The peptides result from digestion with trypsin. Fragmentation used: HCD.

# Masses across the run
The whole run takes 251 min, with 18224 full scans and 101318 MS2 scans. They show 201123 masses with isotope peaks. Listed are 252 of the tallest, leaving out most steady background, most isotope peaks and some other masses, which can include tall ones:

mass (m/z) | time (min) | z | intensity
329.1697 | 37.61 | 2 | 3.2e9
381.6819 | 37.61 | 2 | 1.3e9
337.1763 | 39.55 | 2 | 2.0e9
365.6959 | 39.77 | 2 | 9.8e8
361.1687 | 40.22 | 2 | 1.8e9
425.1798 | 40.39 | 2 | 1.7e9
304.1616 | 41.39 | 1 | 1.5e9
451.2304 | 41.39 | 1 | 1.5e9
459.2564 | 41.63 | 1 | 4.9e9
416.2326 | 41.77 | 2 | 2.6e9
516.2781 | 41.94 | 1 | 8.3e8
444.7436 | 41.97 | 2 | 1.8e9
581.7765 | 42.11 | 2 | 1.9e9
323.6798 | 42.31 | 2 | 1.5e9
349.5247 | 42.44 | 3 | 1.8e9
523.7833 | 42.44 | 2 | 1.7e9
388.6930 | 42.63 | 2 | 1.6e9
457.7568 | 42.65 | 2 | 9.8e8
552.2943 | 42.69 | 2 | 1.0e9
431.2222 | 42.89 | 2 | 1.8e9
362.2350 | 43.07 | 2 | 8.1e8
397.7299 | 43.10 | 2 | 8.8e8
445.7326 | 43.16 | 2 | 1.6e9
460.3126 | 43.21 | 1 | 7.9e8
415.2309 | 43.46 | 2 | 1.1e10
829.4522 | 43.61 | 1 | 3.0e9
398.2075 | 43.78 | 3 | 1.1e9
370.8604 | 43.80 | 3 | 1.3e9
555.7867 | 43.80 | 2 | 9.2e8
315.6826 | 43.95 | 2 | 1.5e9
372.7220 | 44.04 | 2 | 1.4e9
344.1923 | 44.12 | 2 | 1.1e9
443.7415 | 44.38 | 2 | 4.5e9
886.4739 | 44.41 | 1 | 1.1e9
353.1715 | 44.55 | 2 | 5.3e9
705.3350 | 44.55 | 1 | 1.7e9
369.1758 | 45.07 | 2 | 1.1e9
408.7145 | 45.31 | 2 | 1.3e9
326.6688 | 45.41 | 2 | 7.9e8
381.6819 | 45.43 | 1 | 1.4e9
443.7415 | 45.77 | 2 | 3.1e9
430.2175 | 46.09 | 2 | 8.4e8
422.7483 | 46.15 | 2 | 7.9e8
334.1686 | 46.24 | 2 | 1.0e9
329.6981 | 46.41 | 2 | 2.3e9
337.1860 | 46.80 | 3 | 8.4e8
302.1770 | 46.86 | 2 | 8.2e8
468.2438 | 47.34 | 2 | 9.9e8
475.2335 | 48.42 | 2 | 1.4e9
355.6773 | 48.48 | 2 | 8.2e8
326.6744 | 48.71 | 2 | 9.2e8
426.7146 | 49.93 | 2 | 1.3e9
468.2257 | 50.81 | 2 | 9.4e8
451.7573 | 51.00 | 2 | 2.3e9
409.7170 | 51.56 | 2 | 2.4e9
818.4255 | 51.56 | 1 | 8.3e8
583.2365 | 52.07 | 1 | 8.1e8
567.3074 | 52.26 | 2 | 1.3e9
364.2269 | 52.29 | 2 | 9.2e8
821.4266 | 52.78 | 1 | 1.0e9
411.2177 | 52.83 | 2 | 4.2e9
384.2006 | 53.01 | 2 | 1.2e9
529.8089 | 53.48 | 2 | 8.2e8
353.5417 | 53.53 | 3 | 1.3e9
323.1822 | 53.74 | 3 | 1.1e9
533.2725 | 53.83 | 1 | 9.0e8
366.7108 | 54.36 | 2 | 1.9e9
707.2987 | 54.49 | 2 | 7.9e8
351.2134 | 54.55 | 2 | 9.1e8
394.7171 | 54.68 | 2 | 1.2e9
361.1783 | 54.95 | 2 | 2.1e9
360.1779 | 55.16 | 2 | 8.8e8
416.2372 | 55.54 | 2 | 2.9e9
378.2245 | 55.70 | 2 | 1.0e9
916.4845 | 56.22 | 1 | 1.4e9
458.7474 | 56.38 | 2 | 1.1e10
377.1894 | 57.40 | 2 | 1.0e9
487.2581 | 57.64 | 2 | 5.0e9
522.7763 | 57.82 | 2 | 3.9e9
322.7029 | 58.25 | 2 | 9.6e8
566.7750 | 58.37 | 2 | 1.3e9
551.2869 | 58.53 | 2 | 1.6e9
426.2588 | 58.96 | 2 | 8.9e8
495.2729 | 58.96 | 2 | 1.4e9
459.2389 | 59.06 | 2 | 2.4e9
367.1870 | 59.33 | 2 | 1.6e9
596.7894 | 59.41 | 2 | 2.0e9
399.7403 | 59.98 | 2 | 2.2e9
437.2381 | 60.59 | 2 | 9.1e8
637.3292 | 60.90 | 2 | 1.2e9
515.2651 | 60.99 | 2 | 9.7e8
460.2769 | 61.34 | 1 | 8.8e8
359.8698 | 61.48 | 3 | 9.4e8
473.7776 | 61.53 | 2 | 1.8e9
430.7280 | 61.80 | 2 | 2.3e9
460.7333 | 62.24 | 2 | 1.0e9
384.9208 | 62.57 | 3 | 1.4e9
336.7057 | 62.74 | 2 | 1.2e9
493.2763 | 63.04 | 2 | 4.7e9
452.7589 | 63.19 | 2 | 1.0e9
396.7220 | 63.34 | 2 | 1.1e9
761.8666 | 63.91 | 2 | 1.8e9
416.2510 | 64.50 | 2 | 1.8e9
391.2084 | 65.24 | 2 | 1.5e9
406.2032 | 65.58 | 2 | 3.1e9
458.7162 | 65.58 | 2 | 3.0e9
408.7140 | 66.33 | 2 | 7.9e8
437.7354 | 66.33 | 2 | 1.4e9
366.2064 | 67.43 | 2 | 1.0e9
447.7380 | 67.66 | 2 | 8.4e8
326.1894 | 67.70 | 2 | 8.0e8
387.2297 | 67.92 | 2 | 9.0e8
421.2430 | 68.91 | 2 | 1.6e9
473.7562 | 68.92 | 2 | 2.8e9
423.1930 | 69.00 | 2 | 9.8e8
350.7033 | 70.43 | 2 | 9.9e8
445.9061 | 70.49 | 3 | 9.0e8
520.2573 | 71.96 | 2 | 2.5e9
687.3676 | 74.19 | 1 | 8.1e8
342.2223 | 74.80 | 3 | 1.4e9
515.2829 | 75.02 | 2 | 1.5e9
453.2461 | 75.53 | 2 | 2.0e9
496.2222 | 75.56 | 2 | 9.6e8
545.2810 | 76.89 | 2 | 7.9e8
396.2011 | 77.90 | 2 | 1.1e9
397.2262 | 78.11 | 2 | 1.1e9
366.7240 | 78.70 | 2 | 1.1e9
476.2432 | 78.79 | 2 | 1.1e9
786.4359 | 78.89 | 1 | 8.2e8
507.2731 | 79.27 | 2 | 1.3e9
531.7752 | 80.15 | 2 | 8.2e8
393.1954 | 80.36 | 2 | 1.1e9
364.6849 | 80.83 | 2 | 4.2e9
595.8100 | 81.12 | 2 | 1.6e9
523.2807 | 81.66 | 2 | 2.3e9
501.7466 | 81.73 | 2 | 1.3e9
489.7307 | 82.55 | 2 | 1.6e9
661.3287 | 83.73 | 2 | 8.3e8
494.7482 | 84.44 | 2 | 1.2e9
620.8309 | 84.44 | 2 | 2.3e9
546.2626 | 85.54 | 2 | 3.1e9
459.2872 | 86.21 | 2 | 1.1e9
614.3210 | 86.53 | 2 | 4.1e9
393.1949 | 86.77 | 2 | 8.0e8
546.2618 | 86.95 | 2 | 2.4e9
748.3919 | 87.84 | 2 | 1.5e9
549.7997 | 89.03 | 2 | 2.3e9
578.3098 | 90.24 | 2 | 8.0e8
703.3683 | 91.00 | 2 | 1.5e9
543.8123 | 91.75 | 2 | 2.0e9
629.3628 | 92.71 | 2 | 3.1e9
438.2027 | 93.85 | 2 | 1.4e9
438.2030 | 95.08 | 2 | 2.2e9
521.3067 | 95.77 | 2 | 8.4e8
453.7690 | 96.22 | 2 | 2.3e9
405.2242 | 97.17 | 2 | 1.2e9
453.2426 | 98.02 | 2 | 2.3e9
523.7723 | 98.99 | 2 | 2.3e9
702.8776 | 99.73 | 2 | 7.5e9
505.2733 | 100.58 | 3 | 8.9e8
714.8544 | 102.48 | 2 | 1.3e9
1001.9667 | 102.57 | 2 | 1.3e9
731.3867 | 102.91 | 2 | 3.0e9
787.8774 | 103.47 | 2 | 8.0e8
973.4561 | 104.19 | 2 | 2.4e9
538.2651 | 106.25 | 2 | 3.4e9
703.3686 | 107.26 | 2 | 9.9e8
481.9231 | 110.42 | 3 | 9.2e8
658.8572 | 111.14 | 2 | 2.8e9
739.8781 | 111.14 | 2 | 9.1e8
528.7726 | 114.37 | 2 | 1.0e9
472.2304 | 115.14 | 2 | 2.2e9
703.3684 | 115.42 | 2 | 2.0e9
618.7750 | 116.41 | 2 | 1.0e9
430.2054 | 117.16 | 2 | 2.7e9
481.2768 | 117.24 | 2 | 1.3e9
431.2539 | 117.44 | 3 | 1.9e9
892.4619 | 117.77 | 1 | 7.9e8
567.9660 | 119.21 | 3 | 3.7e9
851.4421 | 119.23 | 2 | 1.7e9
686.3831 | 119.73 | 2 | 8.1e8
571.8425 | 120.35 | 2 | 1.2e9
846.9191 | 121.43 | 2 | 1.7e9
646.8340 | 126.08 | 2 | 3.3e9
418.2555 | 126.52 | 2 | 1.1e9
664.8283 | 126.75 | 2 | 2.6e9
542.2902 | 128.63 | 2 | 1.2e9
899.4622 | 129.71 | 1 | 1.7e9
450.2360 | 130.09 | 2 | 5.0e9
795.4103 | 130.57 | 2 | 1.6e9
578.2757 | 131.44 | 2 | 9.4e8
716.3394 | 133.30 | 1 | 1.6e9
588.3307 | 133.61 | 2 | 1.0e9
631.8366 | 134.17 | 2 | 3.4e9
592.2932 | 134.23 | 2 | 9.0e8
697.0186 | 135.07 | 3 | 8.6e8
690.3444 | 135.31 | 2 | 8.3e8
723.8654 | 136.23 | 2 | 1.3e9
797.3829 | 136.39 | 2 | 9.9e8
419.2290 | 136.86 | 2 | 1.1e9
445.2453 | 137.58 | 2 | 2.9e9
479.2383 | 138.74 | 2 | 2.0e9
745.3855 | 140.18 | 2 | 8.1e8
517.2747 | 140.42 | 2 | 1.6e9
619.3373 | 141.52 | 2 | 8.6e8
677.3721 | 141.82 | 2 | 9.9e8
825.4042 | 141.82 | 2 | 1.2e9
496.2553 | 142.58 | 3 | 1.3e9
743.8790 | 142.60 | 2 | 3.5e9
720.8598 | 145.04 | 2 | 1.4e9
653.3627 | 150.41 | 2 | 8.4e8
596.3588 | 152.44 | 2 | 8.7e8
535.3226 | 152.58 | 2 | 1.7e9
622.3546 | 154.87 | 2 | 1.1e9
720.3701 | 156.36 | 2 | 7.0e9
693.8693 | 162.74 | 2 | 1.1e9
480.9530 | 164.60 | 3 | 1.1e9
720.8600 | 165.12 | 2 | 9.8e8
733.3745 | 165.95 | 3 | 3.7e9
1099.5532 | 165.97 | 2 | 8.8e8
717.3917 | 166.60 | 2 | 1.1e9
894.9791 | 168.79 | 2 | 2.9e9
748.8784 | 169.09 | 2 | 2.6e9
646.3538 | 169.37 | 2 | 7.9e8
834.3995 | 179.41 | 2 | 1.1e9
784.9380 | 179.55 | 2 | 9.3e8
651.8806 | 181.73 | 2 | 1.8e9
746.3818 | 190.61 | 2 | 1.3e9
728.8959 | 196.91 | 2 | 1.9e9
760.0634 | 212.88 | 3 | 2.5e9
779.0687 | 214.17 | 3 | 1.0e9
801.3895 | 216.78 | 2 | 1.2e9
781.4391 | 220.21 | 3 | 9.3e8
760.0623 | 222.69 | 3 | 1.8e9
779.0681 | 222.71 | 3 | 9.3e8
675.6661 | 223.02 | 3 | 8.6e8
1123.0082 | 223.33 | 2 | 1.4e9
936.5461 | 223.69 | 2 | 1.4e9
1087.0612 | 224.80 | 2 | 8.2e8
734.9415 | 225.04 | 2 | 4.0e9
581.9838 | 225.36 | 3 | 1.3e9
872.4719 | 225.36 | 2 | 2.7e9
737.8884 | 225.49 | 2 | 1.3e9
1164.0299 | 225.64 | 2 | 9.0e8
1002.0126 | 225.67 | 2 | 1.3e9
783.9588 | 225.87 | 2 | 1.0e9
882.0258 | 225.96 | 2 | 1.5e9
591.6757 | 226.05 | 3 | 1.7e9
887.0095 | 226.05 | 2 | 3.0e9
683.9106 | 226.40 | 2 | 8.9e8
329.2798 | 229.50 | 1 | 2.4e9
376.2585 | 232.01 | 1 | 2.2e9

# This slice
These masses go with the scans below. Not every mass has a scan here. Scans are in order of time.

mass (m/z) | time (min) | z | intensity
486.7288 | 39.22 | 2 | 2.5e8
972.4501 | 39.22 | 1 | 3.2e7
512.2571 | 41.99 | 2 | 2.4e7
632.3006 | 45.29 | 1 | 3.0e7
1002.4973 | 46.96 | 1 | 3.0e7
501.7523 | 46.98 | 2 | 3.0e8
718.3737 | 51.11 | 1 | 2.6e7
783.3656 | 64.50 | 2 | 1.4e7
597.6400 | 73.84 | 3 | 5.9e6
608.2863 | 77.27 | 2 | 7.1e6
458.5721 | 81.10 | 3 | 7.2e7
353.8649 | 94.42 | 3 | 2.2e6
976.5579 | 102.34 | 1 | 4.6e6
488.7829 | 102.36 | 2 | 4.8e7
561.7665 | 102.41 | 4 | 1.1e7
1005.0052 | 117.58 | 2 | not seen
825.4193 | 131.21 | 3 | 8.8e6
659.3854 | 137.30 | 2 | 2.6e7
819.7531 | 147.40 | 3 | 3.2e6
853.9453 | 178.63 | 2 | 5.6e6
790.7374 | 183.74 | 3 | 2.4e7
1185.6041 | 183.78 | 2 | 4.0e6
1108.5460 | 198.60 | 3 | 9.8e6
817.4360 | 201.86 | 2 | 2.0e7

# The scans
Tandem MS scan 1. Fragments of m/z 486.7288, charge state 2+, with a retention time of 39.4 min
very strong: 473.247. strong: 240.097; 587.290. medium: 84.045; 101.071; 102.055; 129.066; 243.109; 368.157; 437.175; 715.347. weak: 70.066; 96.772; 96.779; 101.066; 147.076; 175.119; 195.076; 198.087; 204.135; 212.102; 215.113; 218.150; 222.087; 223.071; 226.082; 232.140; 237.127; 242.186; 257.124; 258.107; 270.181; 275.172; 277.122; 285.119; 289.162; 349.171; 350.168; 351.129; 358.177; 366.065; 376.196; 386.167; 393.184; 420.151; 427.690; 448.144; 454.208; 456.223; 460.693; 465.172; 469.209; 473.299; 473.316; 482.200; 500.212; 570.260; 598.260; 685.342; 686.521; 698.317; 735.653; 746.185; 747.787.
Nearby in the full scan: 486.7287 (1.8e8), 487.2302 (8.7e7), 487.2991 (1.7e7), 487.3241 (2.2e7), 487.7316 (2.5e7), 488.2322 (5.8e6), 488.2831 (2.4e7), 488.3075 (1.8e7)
Leading candidate: EQQNPSGGR 99%
Assignments:
175.119 y1
232.140 y2
289.162 y3
376.196 y4
473.247 y5
237.127 y5++
587.290 y6
715.347 y7
358.177 y7++
258.107 b2
386.167 b3
500.212 b4
215.113 y2-NH3
456.223 y5-NH3
570.260 y6-NH3
698.317 y7-NH3
349.171 y7-H2O++
240.097 b2-H2O
368.157 b3-H2O
482.200 b4-H2O
102.055 a1
212.102 internal-NP
243.109 internal-QN
257.124 internal-QQ
70.066 immonium P
84.045 immonium E-H2O
101.071 immonium Q

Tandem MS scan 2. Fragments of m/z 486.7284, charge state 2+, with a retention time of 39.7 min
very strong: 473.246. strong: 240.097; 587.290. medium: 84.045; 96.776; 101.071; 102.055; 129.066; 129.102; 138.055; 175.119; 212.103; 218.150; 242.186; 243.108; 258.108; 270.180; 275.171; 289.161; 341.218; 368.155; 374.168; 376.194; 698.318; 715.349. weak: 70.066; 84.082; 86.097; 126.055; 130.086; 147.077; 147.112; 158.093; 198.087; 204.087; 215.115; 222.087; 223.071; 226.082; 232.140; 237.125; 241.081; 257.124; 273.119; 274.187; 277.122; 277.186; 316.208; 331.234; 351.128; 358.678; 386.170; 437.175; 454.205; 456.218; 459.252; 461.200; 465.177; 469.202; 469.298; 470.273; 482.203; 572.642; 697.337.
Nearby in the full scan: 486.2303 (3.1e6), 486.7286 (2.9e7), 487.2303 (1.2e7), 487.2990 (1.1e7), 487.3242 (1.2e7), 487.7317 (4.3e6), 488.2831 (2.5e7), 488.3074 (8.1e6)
The same precursor as scan 1 and at about the same time. Shared peaks include that scan's y1, y2, y3, y4, y5, y5++, y6 and y7.
Leading candidate: EQQNPSGGR 99%
Assignments:
175.119 y1
232.140 y2
289.161 y3
376.194 y4
473.246 y5
237.125 y5++
587.290 y6
715.349 y7
258.108 b2
386.170 b3
158.093 y1-NH3
215.115 y2-NH3
456.218 y5-NH3
697.337 y7-H2O
698.318 y7-NH3
240.097 b2-H2O
241.081 b2-NH3
368.155 b3-H2O
482.203 b4-H2O
102.055 a1
212.103 internal-NP
243.108 internal-QN
257.124 internal-QQ
70.066 immonium P
84.045 immonium E-H2O
101.071 immonium Q

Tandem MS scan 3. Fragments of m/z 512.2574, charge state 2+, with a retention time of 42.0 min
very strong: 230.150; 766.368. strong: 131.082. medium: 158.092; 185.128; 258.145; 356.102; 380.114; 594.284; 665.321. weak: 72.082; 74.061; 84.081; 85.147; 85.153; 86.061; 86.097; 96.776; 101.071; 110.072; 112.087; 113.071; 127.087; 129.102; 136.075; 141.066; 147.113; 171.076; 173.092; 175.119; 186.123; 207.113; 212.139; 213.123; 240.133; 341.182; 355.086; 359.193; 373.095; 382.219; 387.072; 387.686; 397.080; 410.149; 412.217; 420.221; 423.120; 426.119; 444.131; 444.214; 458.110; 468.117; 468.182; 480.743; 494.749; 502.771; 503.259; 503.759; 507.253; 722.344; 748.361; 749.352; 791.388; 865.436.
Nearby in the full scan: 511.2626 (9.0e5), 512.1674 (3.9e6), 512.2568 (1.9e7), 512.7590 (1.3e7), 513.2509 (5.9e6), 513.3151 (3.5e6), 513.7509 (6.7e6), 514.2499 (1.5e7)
Leading candidate: [Carbamidomethyl]-TVTASSGSTR 75%
Assignments:
175.119 y1
420.221 y4
507.253 y5
594.284 y6
665.321 y7
766.368 y8
865.436 y9
258.145 b2
359.193 b3
158.092 y1-NH3
240.133 b2-H2O
341.182 b3-H2O
412.217 b4-H2O
131.082 a1
230.150 a2
173.092 internal-TA
72.082 immonium V
74.061 immonium T
112.087 immonium R-NH3

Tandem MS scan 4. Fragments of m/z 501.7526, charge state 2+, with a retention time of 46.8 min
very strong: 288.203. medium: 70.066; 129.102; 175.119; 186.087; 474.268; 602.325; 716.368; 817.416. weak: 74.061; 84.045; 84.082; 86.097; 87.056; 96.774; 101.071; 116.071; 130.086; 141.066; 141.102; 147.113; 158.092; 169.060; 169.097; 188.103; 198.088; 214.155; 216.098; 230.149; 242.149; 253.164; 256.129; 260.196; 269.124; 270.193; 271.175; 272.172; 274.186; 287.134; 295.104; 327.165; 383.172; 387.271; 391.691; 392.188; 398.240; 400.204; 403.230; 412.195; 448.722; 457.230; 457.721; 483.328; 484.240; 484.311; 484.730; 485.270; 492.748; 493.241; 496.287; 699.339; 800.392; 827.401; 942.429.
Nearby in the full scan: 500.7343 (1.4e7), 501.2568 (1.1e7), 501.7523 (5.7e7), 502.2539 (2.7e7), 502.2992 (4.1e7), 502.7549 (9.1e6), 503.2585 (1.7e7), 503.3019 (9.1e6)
Leading candidate: ANTNQADLR 99%
Assignments:
175.119 y1
288.203 y2
403.230 y3
474.268 y4
602.325 y5
716.368 y6
817.416 y7
186.087 b2
287.134 b3
270.193 y2-H2O
271.175 y2-NH3
699.339 y6-NH3
800.392 y7-NH3
400.204 y7-H2O++
457.230 y8-H2O++
457.721 y8-NH3++
169.060 b2-NH3
269.124 b3-H2O
158.092 a2
492.748 p-H2O++
493.241 p-NH3++
188.103 internal-NT-CO
198.088 internal-NT-H2O
216.098 internal-NT
74.061 immonium T
84.045 immonium Q-NH3
86.097 immonium L/I
87.056 immonium N
101.071 immonium Q

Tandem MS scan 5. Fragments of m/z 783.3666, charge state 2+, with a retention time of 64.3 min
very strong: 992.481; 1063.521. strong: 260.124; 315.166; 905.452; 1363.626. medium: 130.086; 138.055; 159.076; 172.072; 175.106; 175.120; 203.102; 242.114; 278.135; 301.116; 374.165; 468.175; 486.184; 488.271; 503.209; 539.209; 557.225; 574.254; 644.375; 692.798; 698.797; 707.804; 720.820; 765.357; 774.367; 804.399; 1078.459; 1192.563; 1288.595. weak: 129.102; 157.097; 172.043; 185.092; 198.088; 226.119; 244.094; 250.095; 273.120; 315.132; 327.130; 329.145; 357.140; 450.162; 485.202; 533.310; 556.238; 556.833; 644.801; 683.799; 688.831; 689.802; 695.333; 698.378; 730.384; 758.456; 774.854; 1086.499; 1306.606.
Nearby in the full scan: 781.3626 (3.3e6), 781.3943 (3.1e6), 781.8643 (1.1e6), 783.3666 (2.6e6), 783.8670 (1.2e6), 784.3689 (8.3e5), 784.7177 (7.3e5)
Leading candidate: TTGNEASTC[Carbamidomethyl]RPITGT 99%
Assignments:
278.135 y3
488.271 y5
644.375 y6
804.399 y7
905.452 y8
992.481 y9
1063.521 y10
1192.563 y11
1306.606 y12
1363.626 y13
203.102 b2
260.124 b3
374.165 b4
503.209 b5
1078.459 b10
1288.595 b12
644.801 b12++
159.076 y2-H2O
185.092 b2-H2O
242.114 b3-H2O
357.140 b4-NH3
485.202 b5-H2O
486.184 b5-NH3
556.238 b6-H2O
557.225 b6-NH3
175.106 a2
774.367 p-H2O++
774.854 p-NH3++
172.072 internal-GN
244.094 internal-NE
273.120 internal-TGN
301.116 internal-GNE
315.132 internal-NEA

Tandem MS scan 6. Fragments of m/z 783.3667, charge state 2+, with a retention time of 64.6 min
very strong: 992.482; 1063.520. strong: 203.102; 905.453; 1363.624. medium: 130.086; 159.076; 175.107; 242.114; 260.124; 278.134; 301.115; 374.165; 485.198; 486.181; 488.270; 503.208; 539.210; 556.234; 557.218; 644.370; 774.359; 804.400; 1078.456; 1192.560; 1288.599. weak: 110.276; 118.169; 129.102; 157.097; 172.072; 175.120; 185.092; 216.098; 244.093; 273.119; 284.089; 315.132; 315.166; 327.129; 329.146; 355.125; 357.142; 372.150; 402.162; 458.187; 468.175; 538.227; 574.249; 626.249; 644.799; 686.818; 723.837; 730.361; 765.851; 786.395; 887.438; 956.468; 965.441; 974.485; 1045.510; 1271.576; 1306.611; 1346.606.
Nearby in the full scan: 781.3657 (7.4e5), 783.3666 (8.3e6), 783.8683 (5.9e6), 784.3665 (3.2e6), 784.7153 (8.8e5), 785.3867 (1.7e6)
Same precursor as scan 5 and at about the same time. Shared peaks include that scan's y6, y7, y8, y9, y10, y11, y12 and y13.
Leading candidate: TTGNEASTC[Carbamidomethyl]RPITGT 99%
Assignments:
278.134 y3
488.270 y5
644.370 y6
804.400 y7
905.453 y8
992.482 y9
1063.520 y10
1192.560 y11
1306.611 y12
1363.624 y13
203.102 b2
260.124 b3
374.165 b4
503.208 b5
574.249 b6
1078.456 b10
1288.599 b12
644.799 b12++
723.837 b14++
159.076 y2-H2O
786.395 y7-H2O
887.438 y8-H2O
1045.510 y10-H2O
1346.606 y13-NH3
185.092 b2-H2O
242.114 b3-H2O
357.142 b4-NH3
485.198 b5-H2O
486.181 b5-NH3
556.234 b6-H2O
557.218 b6-NH3
1271.576 b12-NH3
175.107 a2
774.359 p-H2O++
172.072 internal-GN
216.098 internal-NE-CO
244.093 internal-NE
273.119 internal-TGN
301.115 internal-GNE
315.132 internal-NEA
372.150 internal-GNEA
402.162 internal-TGNE

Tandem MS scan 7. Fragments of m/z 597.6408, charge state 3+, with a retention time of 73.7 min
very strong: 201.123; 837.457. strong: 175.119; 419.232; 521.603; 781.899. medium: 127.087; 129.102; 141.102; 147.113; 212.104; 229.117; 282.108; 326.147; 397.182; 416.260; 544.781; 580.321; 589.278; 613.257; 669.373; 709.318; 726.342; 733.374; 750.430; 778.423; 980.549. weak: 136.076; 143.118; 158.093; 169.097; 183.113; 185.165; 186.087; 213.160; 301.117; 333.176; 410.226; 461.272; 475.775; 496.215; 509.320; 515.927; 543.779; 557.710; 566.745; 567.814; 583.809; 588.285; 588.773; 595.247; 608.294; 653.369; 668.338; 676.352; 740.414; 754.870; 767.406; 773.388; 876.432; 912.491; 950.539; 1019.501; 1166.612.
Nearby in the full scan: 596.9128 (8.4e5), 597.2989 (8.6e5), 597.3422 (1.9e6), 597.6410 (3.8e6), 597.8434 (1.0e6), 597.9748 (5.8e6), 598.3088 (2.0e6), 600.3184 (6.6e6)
Leading candidate: DLPNNASEIPAAHKGEK 99%
Assignments:
147.113 y1
333.176 y3
461.272 y4
669.373 y6
837.457 y8
419.232 y8++
950.539 y9
475.775 y9++
1166.612 y11
583.809 y11++
676.352 y13++
733.374 y14++
781.899 y15++
521.603 y15+++
229.117 b2
129.102 y1-H2O
580.321 y5-H2O
410.226 y8-H2O++
773.388 y15-NH3++
201.123 a2
141.102 internal-PA-CO
158.093 internal-NA-CO
169.097 internal-PA
186.087 internal-NA
212.104 internal-PN
326.147 internal-PNN
397.182 internal-PNNA
613.257 internal-PNNASE

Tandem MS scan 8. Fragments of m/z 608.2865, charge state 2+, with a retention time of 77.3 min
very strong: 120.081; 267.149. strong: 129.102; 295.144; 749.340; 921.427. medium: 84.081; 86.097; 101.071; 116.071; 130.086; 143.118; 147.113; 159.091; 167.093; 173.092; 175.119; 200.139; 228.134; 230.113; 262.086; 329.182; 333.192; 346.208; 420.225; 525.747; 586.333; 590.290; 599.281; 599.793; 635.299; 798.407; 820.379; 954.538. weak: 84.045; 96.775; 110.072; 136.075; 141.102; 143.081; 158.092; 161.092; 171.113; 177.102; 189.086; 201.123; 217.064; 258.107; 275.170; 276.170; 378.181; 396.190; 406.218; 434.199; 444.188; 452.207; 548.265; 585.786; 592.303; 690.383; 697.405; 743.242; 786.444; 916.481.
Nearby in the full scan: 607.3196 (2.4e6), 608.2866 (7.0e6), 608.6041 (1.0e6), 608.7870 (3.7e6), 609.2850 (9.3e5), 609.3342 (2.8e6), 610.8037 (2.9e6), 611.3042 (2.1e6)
Leading candidate: FFTANSSDAGAK 99%
Assignments:
147.113 y1
275.170 y3
346.208 y4
548.265 y6
635.299 y7
749.340 y8
820.379 y9
921.427 y10
295.144 b2
396.190 b3
129.102 y1-H2O
130.086 y1-NH3
200.139 y2-H2O
201.123 y2-NH3
329.182 y4-NH3
452.207 y10-H2O++
525.747 y11-H2O++
378.181 b3-H2O
267.149 a2
599.281 p-H2O++
173.092 internal-TA
434.199 internal-FTAN
84.081 immonium K-NH3
120.081 immonium F

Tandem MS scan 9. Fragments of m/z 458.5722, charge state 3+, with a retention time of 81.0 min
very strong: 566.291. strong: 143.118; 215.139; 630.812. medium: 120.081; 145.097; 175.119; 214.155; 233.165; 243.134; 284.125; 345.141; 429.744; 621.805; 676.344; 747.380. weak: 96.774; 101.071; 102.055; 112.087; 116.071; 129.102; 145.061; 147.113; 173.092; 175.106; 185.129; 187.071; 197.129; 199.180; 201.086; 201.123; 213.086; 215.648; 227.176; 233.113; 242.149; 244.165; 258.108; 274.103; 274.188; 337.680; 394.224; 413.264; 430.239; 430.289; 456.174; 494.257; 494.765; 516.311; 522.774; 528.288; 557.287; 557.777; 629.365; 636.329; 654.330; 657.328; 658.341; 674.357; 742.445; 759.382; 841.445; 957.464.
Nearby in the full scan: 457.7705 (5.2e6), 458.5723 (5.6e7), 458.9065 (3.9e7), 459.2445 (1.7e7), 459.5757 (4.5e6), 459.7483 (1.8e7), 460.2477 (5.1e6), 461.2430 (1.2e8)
Leading candidate: IESGEAIEDVRR 99%
Assignments:
175.119 y1
430.289 y3
215.648 y3++
674.357 y5
337.680 y5++
394.224 y6++
429.744 y7++
522.774 y9++
566.291 y10++
630.812 y11++
243.134 b2
413.264 y3-NH3
528.288 y4-NH3
657.328 y5-NH3
841.445 y7-NH3
557.287 y10-H2O++
557.777 y10-NH3++
621.805 y11-H2O++
215.139 a2
145.061 internal-SG
173.092 internal-EA-CO
185.129 internal-AI
187.071 internal-GE
201.086 internal-EA
258.108 internal-GEA
274.103 internal-ESG
345.141 internal-SGEA
102.055 immonium E
112.087 immonium R-NH3

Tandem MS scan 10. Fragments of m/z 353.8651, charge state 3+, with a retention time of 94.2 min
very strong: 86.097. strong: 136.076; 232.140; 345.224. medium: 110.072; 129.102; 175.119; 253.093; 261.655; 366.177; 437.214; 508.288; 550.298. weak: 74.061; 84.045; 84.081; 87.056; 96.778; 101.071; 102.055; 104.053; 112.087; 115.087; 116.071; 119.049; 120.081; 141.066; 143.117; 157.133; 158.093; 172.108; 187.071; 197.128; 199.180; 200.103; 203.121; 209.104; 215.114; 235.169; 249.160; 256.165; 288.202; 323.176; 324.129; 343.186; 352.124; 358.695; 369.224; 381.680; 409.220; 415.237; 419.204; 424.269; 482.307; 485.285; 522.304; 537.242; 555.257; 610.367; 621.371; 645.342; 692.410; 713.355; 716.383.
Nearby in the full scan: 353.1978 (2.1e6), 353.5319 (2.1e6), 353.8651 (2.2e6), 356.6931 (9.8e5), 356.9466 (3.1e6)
Leading candidate: MVLAGHIYR 55%
Assignments:
175.119 y1
645.342 y5
323.176 y5++
716.383 y6
358.695 y6++
415.237 b4
158.093 y1-NH3
203.121 a2
86.097 immonium L/I
104.053 immonium M
110.072 immonium H
112.087 immonium R-NH3
136.076 immonium Y
Likely also present: LDHALYLGR/3 at m/z 353.20, with y2 232.140, y3 345.224, b3 366.177, b4 437.214, y4 508.288, b5 550.298, y5 621.371, y6 692.410

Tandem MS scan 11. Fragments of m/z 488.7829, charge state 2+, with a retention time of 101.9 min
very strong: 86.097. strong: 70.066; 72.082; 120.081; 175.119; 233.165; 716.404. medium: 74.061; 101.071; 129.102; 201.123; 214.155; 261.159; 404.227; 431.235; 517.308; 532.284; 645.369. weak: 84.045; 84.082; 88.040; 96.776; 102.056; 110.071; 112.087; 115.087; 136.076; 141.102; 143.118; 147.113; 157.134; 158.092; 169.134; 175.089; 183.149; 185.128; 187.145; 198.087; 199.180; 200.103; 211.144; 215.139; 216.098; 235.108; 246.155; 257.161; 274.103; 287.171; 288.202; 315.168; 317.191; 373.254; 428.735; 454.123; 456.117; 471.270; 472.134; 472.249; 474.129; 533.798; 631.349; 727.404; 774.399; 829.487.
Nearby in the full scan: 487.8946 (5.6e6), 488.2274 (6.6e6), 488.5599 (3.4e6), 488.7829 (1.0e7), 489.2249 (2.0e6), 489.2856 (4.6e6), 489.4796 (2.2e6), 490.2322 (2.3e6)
Leading candidate: FLAQLTQR 99%
Assignments:
175.119 y1
404.227 y3
517.308 y4
645.369 y5
716.404 y6
829.487 y7
261.159 b2
158.092 y1-NH3
233.165 a2
157.134 internal-LA-CO
185.128 internal-LA
187.145 internal-LT-CO
200.103 internal-AQ
215.139 internal-LT
74.061 immonium T
84.045 immonium Q-NH3
86.097 immonium L/I
101.071 immonium Q
112.087 immonium R-NH3
120.081 immonium F

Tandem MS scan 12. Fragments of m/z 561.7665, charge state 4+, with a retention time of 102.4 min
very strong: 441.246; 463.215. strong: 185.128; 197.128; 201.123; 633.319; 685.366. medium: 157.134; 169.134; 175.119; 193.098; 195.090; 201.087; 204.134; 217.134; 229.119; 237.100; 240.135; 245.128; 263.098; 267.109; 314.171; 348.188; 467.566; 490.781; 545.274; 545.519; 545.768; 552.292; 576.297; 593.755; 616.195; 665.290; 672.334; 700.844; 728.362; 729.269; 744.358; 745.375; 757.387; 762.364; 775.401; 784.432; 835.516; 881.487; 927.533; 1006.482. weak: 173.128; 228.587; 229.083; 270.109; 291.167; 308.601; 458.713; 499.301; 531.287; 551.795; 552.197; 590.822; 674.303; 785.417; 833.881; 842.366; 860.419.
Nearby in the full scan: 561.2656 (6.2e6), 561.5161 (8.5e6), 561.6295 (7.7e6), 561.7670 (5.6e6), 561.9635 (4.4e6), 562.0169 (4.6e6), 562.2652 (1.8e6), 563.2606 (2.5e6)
Leading candidate: HGM[Oxidation]NC[Carbamidomethyl]LLHEKPFEGIN[Deamidated]GSGK isolated at M+2 75%
Assignments:
204.134 y2
291.167 y3
348.188 y4
463.215 y5
576.297 y6
633.319 y7
762.364 y8
1006.482 y10
700.844 y13++
467.566 y13+++
757.387 y14++
195.090 b2
228.587 b4++
616.195 b5
308.601 b5++
842.366 b7
833.881 b14++
744.358 y8-H2O
552.197 b5-CH4SO

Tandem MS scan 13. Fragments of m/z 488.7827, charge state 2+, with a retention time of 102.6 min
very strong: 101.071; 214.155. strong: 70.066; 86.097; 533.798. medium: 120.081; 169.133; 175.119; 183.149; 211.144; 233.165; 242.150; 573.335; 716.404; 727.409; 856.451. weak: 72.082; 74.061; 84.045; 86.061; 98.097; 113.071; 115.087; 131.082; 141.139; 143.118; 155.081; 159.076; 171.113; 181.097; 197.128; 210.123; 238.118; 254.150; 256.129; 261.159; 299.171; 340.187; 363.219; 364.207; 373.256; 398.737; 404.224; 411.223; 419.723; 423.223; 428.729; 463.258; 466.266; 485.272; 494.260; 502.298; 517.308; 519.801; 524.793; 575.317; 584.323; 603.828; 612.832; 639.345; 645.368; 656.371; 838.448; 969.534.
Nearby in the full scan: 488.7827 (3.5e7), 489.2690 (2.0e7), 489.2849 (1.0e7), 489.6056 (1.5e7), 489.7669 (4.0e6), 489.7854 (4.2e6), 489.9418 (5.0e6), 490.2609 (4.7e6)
The same precursor as scan 11. Shared peaks include that scan's b2, y1, y3, y4, y5 and y6.
Leading candidate: FLAQLTQR 98%
Assignments:
175.119 y1
404.224 y3
517.308 y4
645.368 y5
716.404 y6
261.159 b2
573.335 b5
656.371 b6-H2O
233.165 a2
74.061 immonium T
84.045 immonium Q-NH3
86.097 immonium L/I
101.071 immonium Q
120.081 immonium F

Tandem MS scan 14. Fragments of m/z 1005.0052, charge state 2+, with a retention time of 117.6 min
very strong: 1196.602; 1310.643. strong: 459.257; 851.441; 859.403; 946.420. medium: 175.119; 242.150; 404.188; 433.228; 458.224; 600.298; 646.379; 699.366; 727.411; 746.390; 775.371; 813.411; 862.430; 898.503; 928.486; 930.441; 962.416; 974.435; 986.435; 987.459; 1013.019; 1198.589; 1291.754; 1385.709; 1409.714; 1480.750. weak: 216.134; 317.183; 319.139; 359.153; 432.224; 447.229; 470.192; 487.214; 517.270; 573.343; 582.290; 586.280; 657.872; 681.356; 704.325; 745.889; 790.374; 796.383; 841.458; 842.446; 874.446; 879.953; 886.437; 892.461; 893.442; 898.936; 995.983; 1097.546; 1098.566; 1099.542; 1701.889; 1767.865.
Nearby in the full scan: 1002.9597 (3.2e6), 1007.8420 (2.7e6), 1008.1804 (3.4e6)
Leading candidate: IQTDAAVNPGNSGGPLINDR 99%
Assignments:
175.119 y1
404.188 y3
517.270 y4
727.411 y6
841.458 y8
928.486 y9
1099.542 y11
1196.602 y12
1310.643 y13
1409.714 y14
1480.750 y15
1767.865 y18
242.150 b2
458.224 b4
600.298 b6
699.366 b7
813.411 b8
582.290 b6-H2O
681.356 b7-H2O
796.383 b8-NH3
893.442 b9-NH3
359.153 internal-TDAA

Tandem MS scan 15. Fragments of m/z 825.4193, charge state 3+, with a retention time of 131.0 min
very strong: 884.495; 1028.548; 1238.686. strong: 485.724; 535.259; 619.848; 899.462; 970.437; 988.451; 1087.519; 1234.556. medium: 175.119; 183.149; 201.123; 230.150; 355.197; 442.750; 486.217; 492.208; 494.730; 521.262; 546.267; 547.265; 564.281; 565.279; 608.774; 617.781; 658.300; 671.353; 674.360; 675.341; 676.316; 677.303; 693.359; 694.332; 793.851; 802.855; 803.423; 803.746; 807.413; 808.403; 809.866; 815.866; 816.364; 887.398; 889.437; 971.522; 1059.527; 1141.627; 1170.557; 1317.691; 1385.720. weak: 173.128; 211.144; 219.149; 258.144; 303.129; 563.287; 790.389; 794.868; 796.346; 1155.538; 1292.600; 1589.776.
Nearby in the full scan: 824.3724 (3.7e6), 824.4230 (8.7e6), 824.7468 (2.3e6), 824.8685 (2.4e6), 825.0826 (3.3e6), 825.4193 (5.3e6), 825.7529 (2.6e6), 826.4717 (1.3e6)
Leading candidate: RLEEAGC[Carbamidomethyl]ATVM[Oxidation]PLGSPIGSGQGIR isolated at M+2 90%
Assignments:
175.119 y1
674.360 y7
884.495 y9
442.750 y9++
971.522 y10
1028.548 y11
1141.627 y12
1238.686 y13
619.848 y13++
1385.720 y14
693.359 y14++
816.364 b7
887.398 b8
988.451 b9
494.730 b9++
1087.519 b10
1234.556 b11
617.781 b11++
794.868 b15++
970.437 b9-H2O
485.724 b9-H2O++
486.217 b9-NH3++
535.259 b10-H2O++
1170.557 b11-CH4SO
608.774 b11-H2O++
1059.527 a10
173.128 internal-TV-CO
183.149 internal-PL-CO
201.123 internal-TV
211.144 internal-PL
258.144 internal-LGS
355.197 internal-PLGS

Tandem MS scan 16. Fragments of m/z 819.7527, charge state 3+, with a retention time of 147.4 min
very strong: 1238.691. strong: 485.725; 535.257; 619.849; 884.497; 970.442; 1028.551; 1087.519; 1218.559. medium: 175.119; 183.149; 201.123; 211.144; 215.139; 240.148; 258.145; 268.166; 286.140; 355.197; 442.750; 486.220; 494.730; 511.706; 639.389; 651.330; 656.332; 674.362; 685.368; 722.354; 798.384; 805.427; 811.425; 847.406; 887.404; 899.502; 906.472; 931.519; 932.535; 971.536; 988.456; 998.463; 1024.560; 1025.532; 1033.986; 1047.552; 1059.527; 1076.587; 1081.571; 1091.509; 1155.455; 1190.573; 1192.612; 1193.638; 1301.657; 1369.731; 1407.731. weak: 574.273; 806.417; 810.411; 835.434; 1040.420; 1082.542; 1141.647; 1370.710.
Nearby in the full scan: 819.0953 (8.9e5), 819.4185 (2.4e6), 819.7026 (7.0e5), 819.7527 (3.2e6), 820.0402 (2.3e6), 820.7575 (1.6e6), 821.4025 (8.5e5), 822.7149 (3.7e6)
Leading candidate: RLEEAGC[Carbamidomethyl]ATVMPLGSPIGSGQGIR isolated at M+1 90%
Assignments:
175.119 y1
674.362 y7
884.497 y9
442.750 y9++
971.536 y10
1028.551 y11
1141.647 y12
1238.691 y13
619.849 y13++
1369.731 y14
685.368 y14++
656.332 b6
887.404 b8
988.456 b9
494.730 b9++
1087.519 b10
1218.559 b11
970.442 b9-H2O
485.725 b9-H2O++
486.220 b9-NH3++
535.257 b10-H2O++
1059.527 a10
1190.573 a11
183.149 internal-PL-CO
201.123 internal-TV
211.144 internal-PL
258.145 internal-LGS
268.166 internal-PLG
355.197 internal-PLGS

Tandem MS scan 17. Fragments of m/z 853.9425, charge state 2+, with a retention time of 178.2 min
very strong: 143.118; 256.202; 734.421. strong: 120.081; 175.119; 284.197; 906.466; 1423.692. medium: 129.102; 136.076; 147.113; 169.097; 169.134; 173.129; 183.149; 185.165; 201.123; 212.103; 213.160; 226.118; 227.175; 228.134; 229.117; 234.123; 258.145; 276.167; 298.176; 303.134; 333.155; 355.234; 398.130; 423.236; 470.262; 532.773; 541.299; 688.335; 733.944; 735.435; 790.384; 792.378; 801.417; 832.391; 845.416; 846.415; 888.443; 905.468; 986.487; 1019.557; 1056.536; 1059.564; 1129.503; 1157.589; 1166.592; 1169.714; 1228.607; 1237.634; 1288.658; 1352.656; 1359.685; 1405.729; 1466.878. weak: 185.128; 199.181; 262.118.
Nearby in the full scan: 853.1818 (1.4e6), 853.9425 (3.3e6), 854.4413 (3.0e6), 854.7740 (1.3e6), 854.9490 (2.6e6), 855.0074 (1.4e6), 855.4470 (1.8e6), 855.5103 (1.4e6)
Leading candidate: [Carbamidomethyl]-LLADAM[Oxidation]LGDPTLFTR 55%
Assignments:
175.119 y1
276.167 y2
423.236 y3
734.421 y6
906.466 y8
1019.557 y9
1166.592 y10
1237.634 y11
1352.656 y12
1423.692 y13
284.197 b2
355.234 b3
470.262 b4
541.299 b5
688.335 b6
801.417 b7
1288.658 y12-CH4SO
1359.685 y13-CH4SO
143.118 a1
256.202 a2
185.128 internal-LA
120.081 immonium F

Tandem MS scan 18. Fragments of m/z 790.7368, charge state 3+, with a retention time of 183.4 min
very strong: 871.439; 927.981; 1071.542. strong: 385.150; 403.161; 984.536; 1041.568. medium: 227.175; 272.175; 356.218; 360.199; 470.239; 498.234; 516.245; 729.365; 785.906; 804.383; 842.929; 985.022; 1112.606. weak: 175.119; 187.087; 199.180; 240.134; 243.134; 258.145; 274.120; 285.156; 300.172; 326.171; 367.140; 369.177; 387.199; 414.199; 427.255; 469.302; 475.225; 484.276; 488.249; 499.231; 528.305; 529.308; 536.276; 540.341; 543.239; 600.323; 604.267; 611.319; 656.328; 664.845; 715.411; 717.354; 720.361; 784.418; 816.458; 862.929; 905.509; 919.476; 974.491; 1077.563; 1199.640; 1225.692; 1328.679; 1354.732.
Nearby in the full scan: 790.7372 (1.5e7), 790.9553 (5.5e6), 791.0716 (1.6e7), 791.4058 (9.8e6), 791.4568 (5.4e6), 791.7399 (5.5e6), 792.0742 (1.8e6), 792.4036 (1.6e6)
Leading candidate: ESWILGNLEEKPGLSIEDNAR 99%
Assignments:
175.119 y1
360.199 y3
475.225 y4
604.267 y5
717.354 y6
804.383 y7
974.491 y9
1071.542 y10
536.276 y10++
1199.640 y11
600.323 y11++
1328.679 y12
664.845 y12++
729.365 y13++
785.906 y14++
842.929 y15++
871.439 y16++
927.981 y17++
1077.563 y19++
403.161 b3
516.245 b4
656.328 y12-NH3++
720.361 y13-H2O++
862.929 y16-NH3++
919.476 y17-NH3++
385.150 b3-H2O
498.234 b4-H2O
611.319 b5-H2O
488.249 a4
199.180 internal-IL-CO
227.175 internal-IL
240.134 internal-EK-H2O
243.134 internal-LE
258.145 internal-EK
272.175 internal-WI-CO
274.120 internal-SW
285.156 internal-LGN
300.172 internal-WI
414.199 internal-GNLE

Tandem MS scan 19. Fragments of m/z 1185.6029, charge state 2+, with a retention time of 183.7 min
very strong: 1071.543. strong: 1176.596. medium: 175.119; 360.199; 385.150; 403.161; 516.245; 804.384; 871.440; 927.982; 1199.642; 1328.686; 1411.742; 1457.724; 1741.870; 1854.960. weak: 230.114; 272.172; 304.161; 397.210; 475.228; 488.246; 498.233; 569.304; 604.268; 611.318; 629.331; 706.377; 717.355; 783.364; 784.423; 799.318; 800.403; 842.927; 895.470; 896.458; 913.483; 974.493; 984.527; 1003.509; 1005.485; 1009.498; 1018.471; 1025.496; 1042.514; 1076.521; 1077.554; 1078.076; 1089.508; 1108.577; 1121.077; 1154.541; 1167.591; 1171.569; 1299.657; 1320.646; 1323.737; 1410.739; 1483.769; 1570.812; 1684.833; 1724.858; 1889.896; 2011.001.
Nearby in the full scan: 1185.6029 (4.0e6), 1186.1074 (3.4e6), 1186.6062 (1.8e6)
The same neutral mass as scan 18, in a different charge state and at about the same time. Shared peaks include that scan's y9, y10, y11, y12, y15++, y16++, y17++ and y19++.
Leading candidate: ESWILGNLEEKPGLSIEDNAR 99%
Assignments:
175.119 y1
360.199 y3
475.228 y4
604.268 y5
717.355 y6
804.384 y7
974.493 y9
1071.543 y10
1199.642 y11
1328.686 y12
1457.724 y13
1570.812 y14
1684.833 y15
842.927 y15++
1741.870 y16
871.440 y16++
1854.960 y17
927.982 y17++
984.527 y18++
1077.554 y19++
1121.077 y20++
403.161 b3
516.245 b4
629.331 b5
800.403 b7
913.483 b8
1042.514 b9
1171.569 b10
1299.657 b11
2011.001 b18
1724.858 y16-NH3
385.150 b3-H2O
498.233 b4-H2O
611.318 b5-H2O
783.364 b7-NH3
895.470 b8-H2O
896.458 b8-NH3
1025.496 b9-NH3
1154.541 b10-NH3
1176.596 p-H2O++

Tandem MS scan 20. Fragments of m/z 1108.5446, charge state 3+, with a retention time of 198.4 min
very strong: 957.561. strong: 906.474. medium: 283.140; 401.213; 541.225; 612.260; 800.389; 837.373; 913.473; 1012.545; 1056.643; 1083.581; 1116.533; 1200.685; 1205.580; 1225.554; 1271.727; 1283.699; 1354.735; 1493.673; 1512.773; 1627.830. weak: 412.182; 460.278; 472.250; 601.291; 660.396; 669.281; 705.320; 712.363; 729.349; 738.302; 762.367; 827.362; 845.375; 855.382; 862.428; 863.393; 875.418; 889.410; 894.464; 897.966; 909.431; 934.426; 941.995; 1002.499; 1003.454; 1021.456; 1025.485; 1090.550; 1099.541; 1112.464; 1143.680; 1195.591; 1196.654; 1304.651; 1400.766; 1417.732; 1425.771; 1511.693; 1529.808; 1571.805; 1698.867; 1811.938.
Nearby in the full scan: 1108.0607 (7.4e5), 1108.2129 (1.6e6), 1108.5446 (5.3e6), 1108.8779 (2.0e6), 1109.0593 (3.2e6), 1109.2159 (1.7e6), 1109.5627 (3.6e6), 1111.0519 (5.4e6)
Leading candidate: LIDYQEFC[Carbamidomethyl]GVGGSAPGQEEAGSVPTITVAELK isolated at M+1 60%
Assignments:
460.278 y4
660.396 y6
913.473 y18++
762.367 b6
909.431 b7
1225.554 b10
1090.550 y23-NH3++

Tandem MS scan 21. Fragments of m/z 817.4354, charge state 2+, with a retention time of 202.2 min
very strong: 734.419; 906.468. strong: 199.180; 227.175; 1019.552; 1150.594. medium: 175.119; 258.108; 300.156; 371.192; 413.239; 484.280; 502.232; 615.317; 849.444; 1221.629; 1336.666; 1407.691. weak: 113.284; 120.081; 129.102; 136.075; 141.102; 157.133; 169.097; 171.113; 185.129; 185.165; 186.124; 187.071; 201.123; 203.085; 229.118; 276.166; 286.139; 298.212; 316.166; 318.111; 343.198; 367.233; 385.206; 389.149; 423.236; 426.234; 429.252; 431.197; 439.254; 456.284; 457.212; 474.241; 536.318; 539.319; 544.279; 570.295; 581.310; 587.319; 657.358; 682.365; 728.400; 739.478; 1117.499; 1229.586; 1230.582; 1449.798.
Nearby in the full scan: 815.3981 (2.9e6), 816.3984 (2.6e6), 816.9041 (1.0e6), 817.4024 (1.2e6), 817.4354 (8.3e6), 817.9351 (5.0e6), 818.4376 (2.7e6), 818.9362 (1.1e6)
Leading candidate: LLADAMLGDPTLFTR 99%
Assignments:
175.119 y1
276.166 y2
423.236 y3
536.318 y4
734.419 y6
849.444 y7
906.468 y8
1019.552 y9
1150.594 y10
1221.629 y11
1336.666 y12
1407.691 y13
227.175 b2
298.212 b3
413.239 b4
484.280 b5
615.317 b6
728.400 b7
199.180 a2
456.284 a5
587.319 a6
157.133 internal-LA-CO
171.113 internal-LG
185.129 internal-LA
187.071 internal-AD
203.085 internal-AM
258.108 internal-ADA
286.139 internal-LGD
300.156 internal-LAD
316.166 internal-AML
318.111 internal-DAM
371.192 internal-LADA
389.149 internal-ADAM
431.197 internal-DAML
120.081 immonium F

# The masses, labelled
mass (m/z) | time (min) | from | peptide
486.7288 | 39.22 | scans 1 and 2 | EQQNPSGGR
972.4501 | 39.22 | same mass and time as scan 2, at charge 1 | EQQNPSGGR
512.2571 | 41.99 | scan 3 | [Carbamidomethyl]-TVTASSGSTR (uncertain)
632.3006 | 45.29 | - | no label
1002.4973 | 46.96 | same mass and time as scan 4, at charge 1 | ANTNQADLR
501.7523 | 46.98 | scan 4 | ANTNQADLR
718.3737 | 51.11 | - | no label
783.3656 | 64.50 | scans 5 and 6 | TTGNEASTC[Carbamidomethyl]RPITGT
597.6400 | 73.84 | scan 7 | DLPNNASEIPAAHKGEK
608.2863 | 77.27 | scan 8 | FFTANSSDAGAK
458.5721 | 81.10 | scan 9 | IESGEAIEDVRR
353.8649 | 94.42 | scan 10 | MVLAGHIYR (uncertain)
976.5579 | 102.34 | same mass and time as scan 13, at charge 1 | FLAQLTQR
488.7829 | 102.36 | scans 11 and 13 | FLAQLTQR
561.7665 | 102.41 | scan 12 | HGM[Oxidation]NC[Carbamidomethyl]LLHEKPFEGIN[Deamidated]GSGK isolated at M+2 (uncertain)
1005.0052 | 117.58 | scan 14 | IQTDAAVNPGNSGGPLINDR
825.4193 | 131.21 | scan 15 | RLEEAGC[Carbamidomethyl]ATVM[Oxidation]PLGSPIGSGQGIR isolated at M+2
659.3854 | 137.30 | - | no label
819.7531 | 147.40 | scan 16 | RLEEAGC[Carbamidomethyl]ATVMPLGSPIGSGQGIR isolated at M+1
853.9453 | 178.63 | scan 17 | [Carbamidomethyl]-LLADAM[Oxidation]LGDPTLFTR (uncertain)
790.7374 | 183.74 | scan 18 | ESWILGNLEEKPGLSIEDNAR
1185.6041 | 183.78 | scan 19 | ESWILGNLEEKPGLSIEDNAR
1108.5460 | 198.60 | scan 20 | LIDYQEFC[Carbamidomethyl]GVGGSAPGQEEAGSVPTITVAELK isolated at M+1 (uncertain)
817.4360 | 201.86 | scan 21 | LLADAMLGDPTLFTR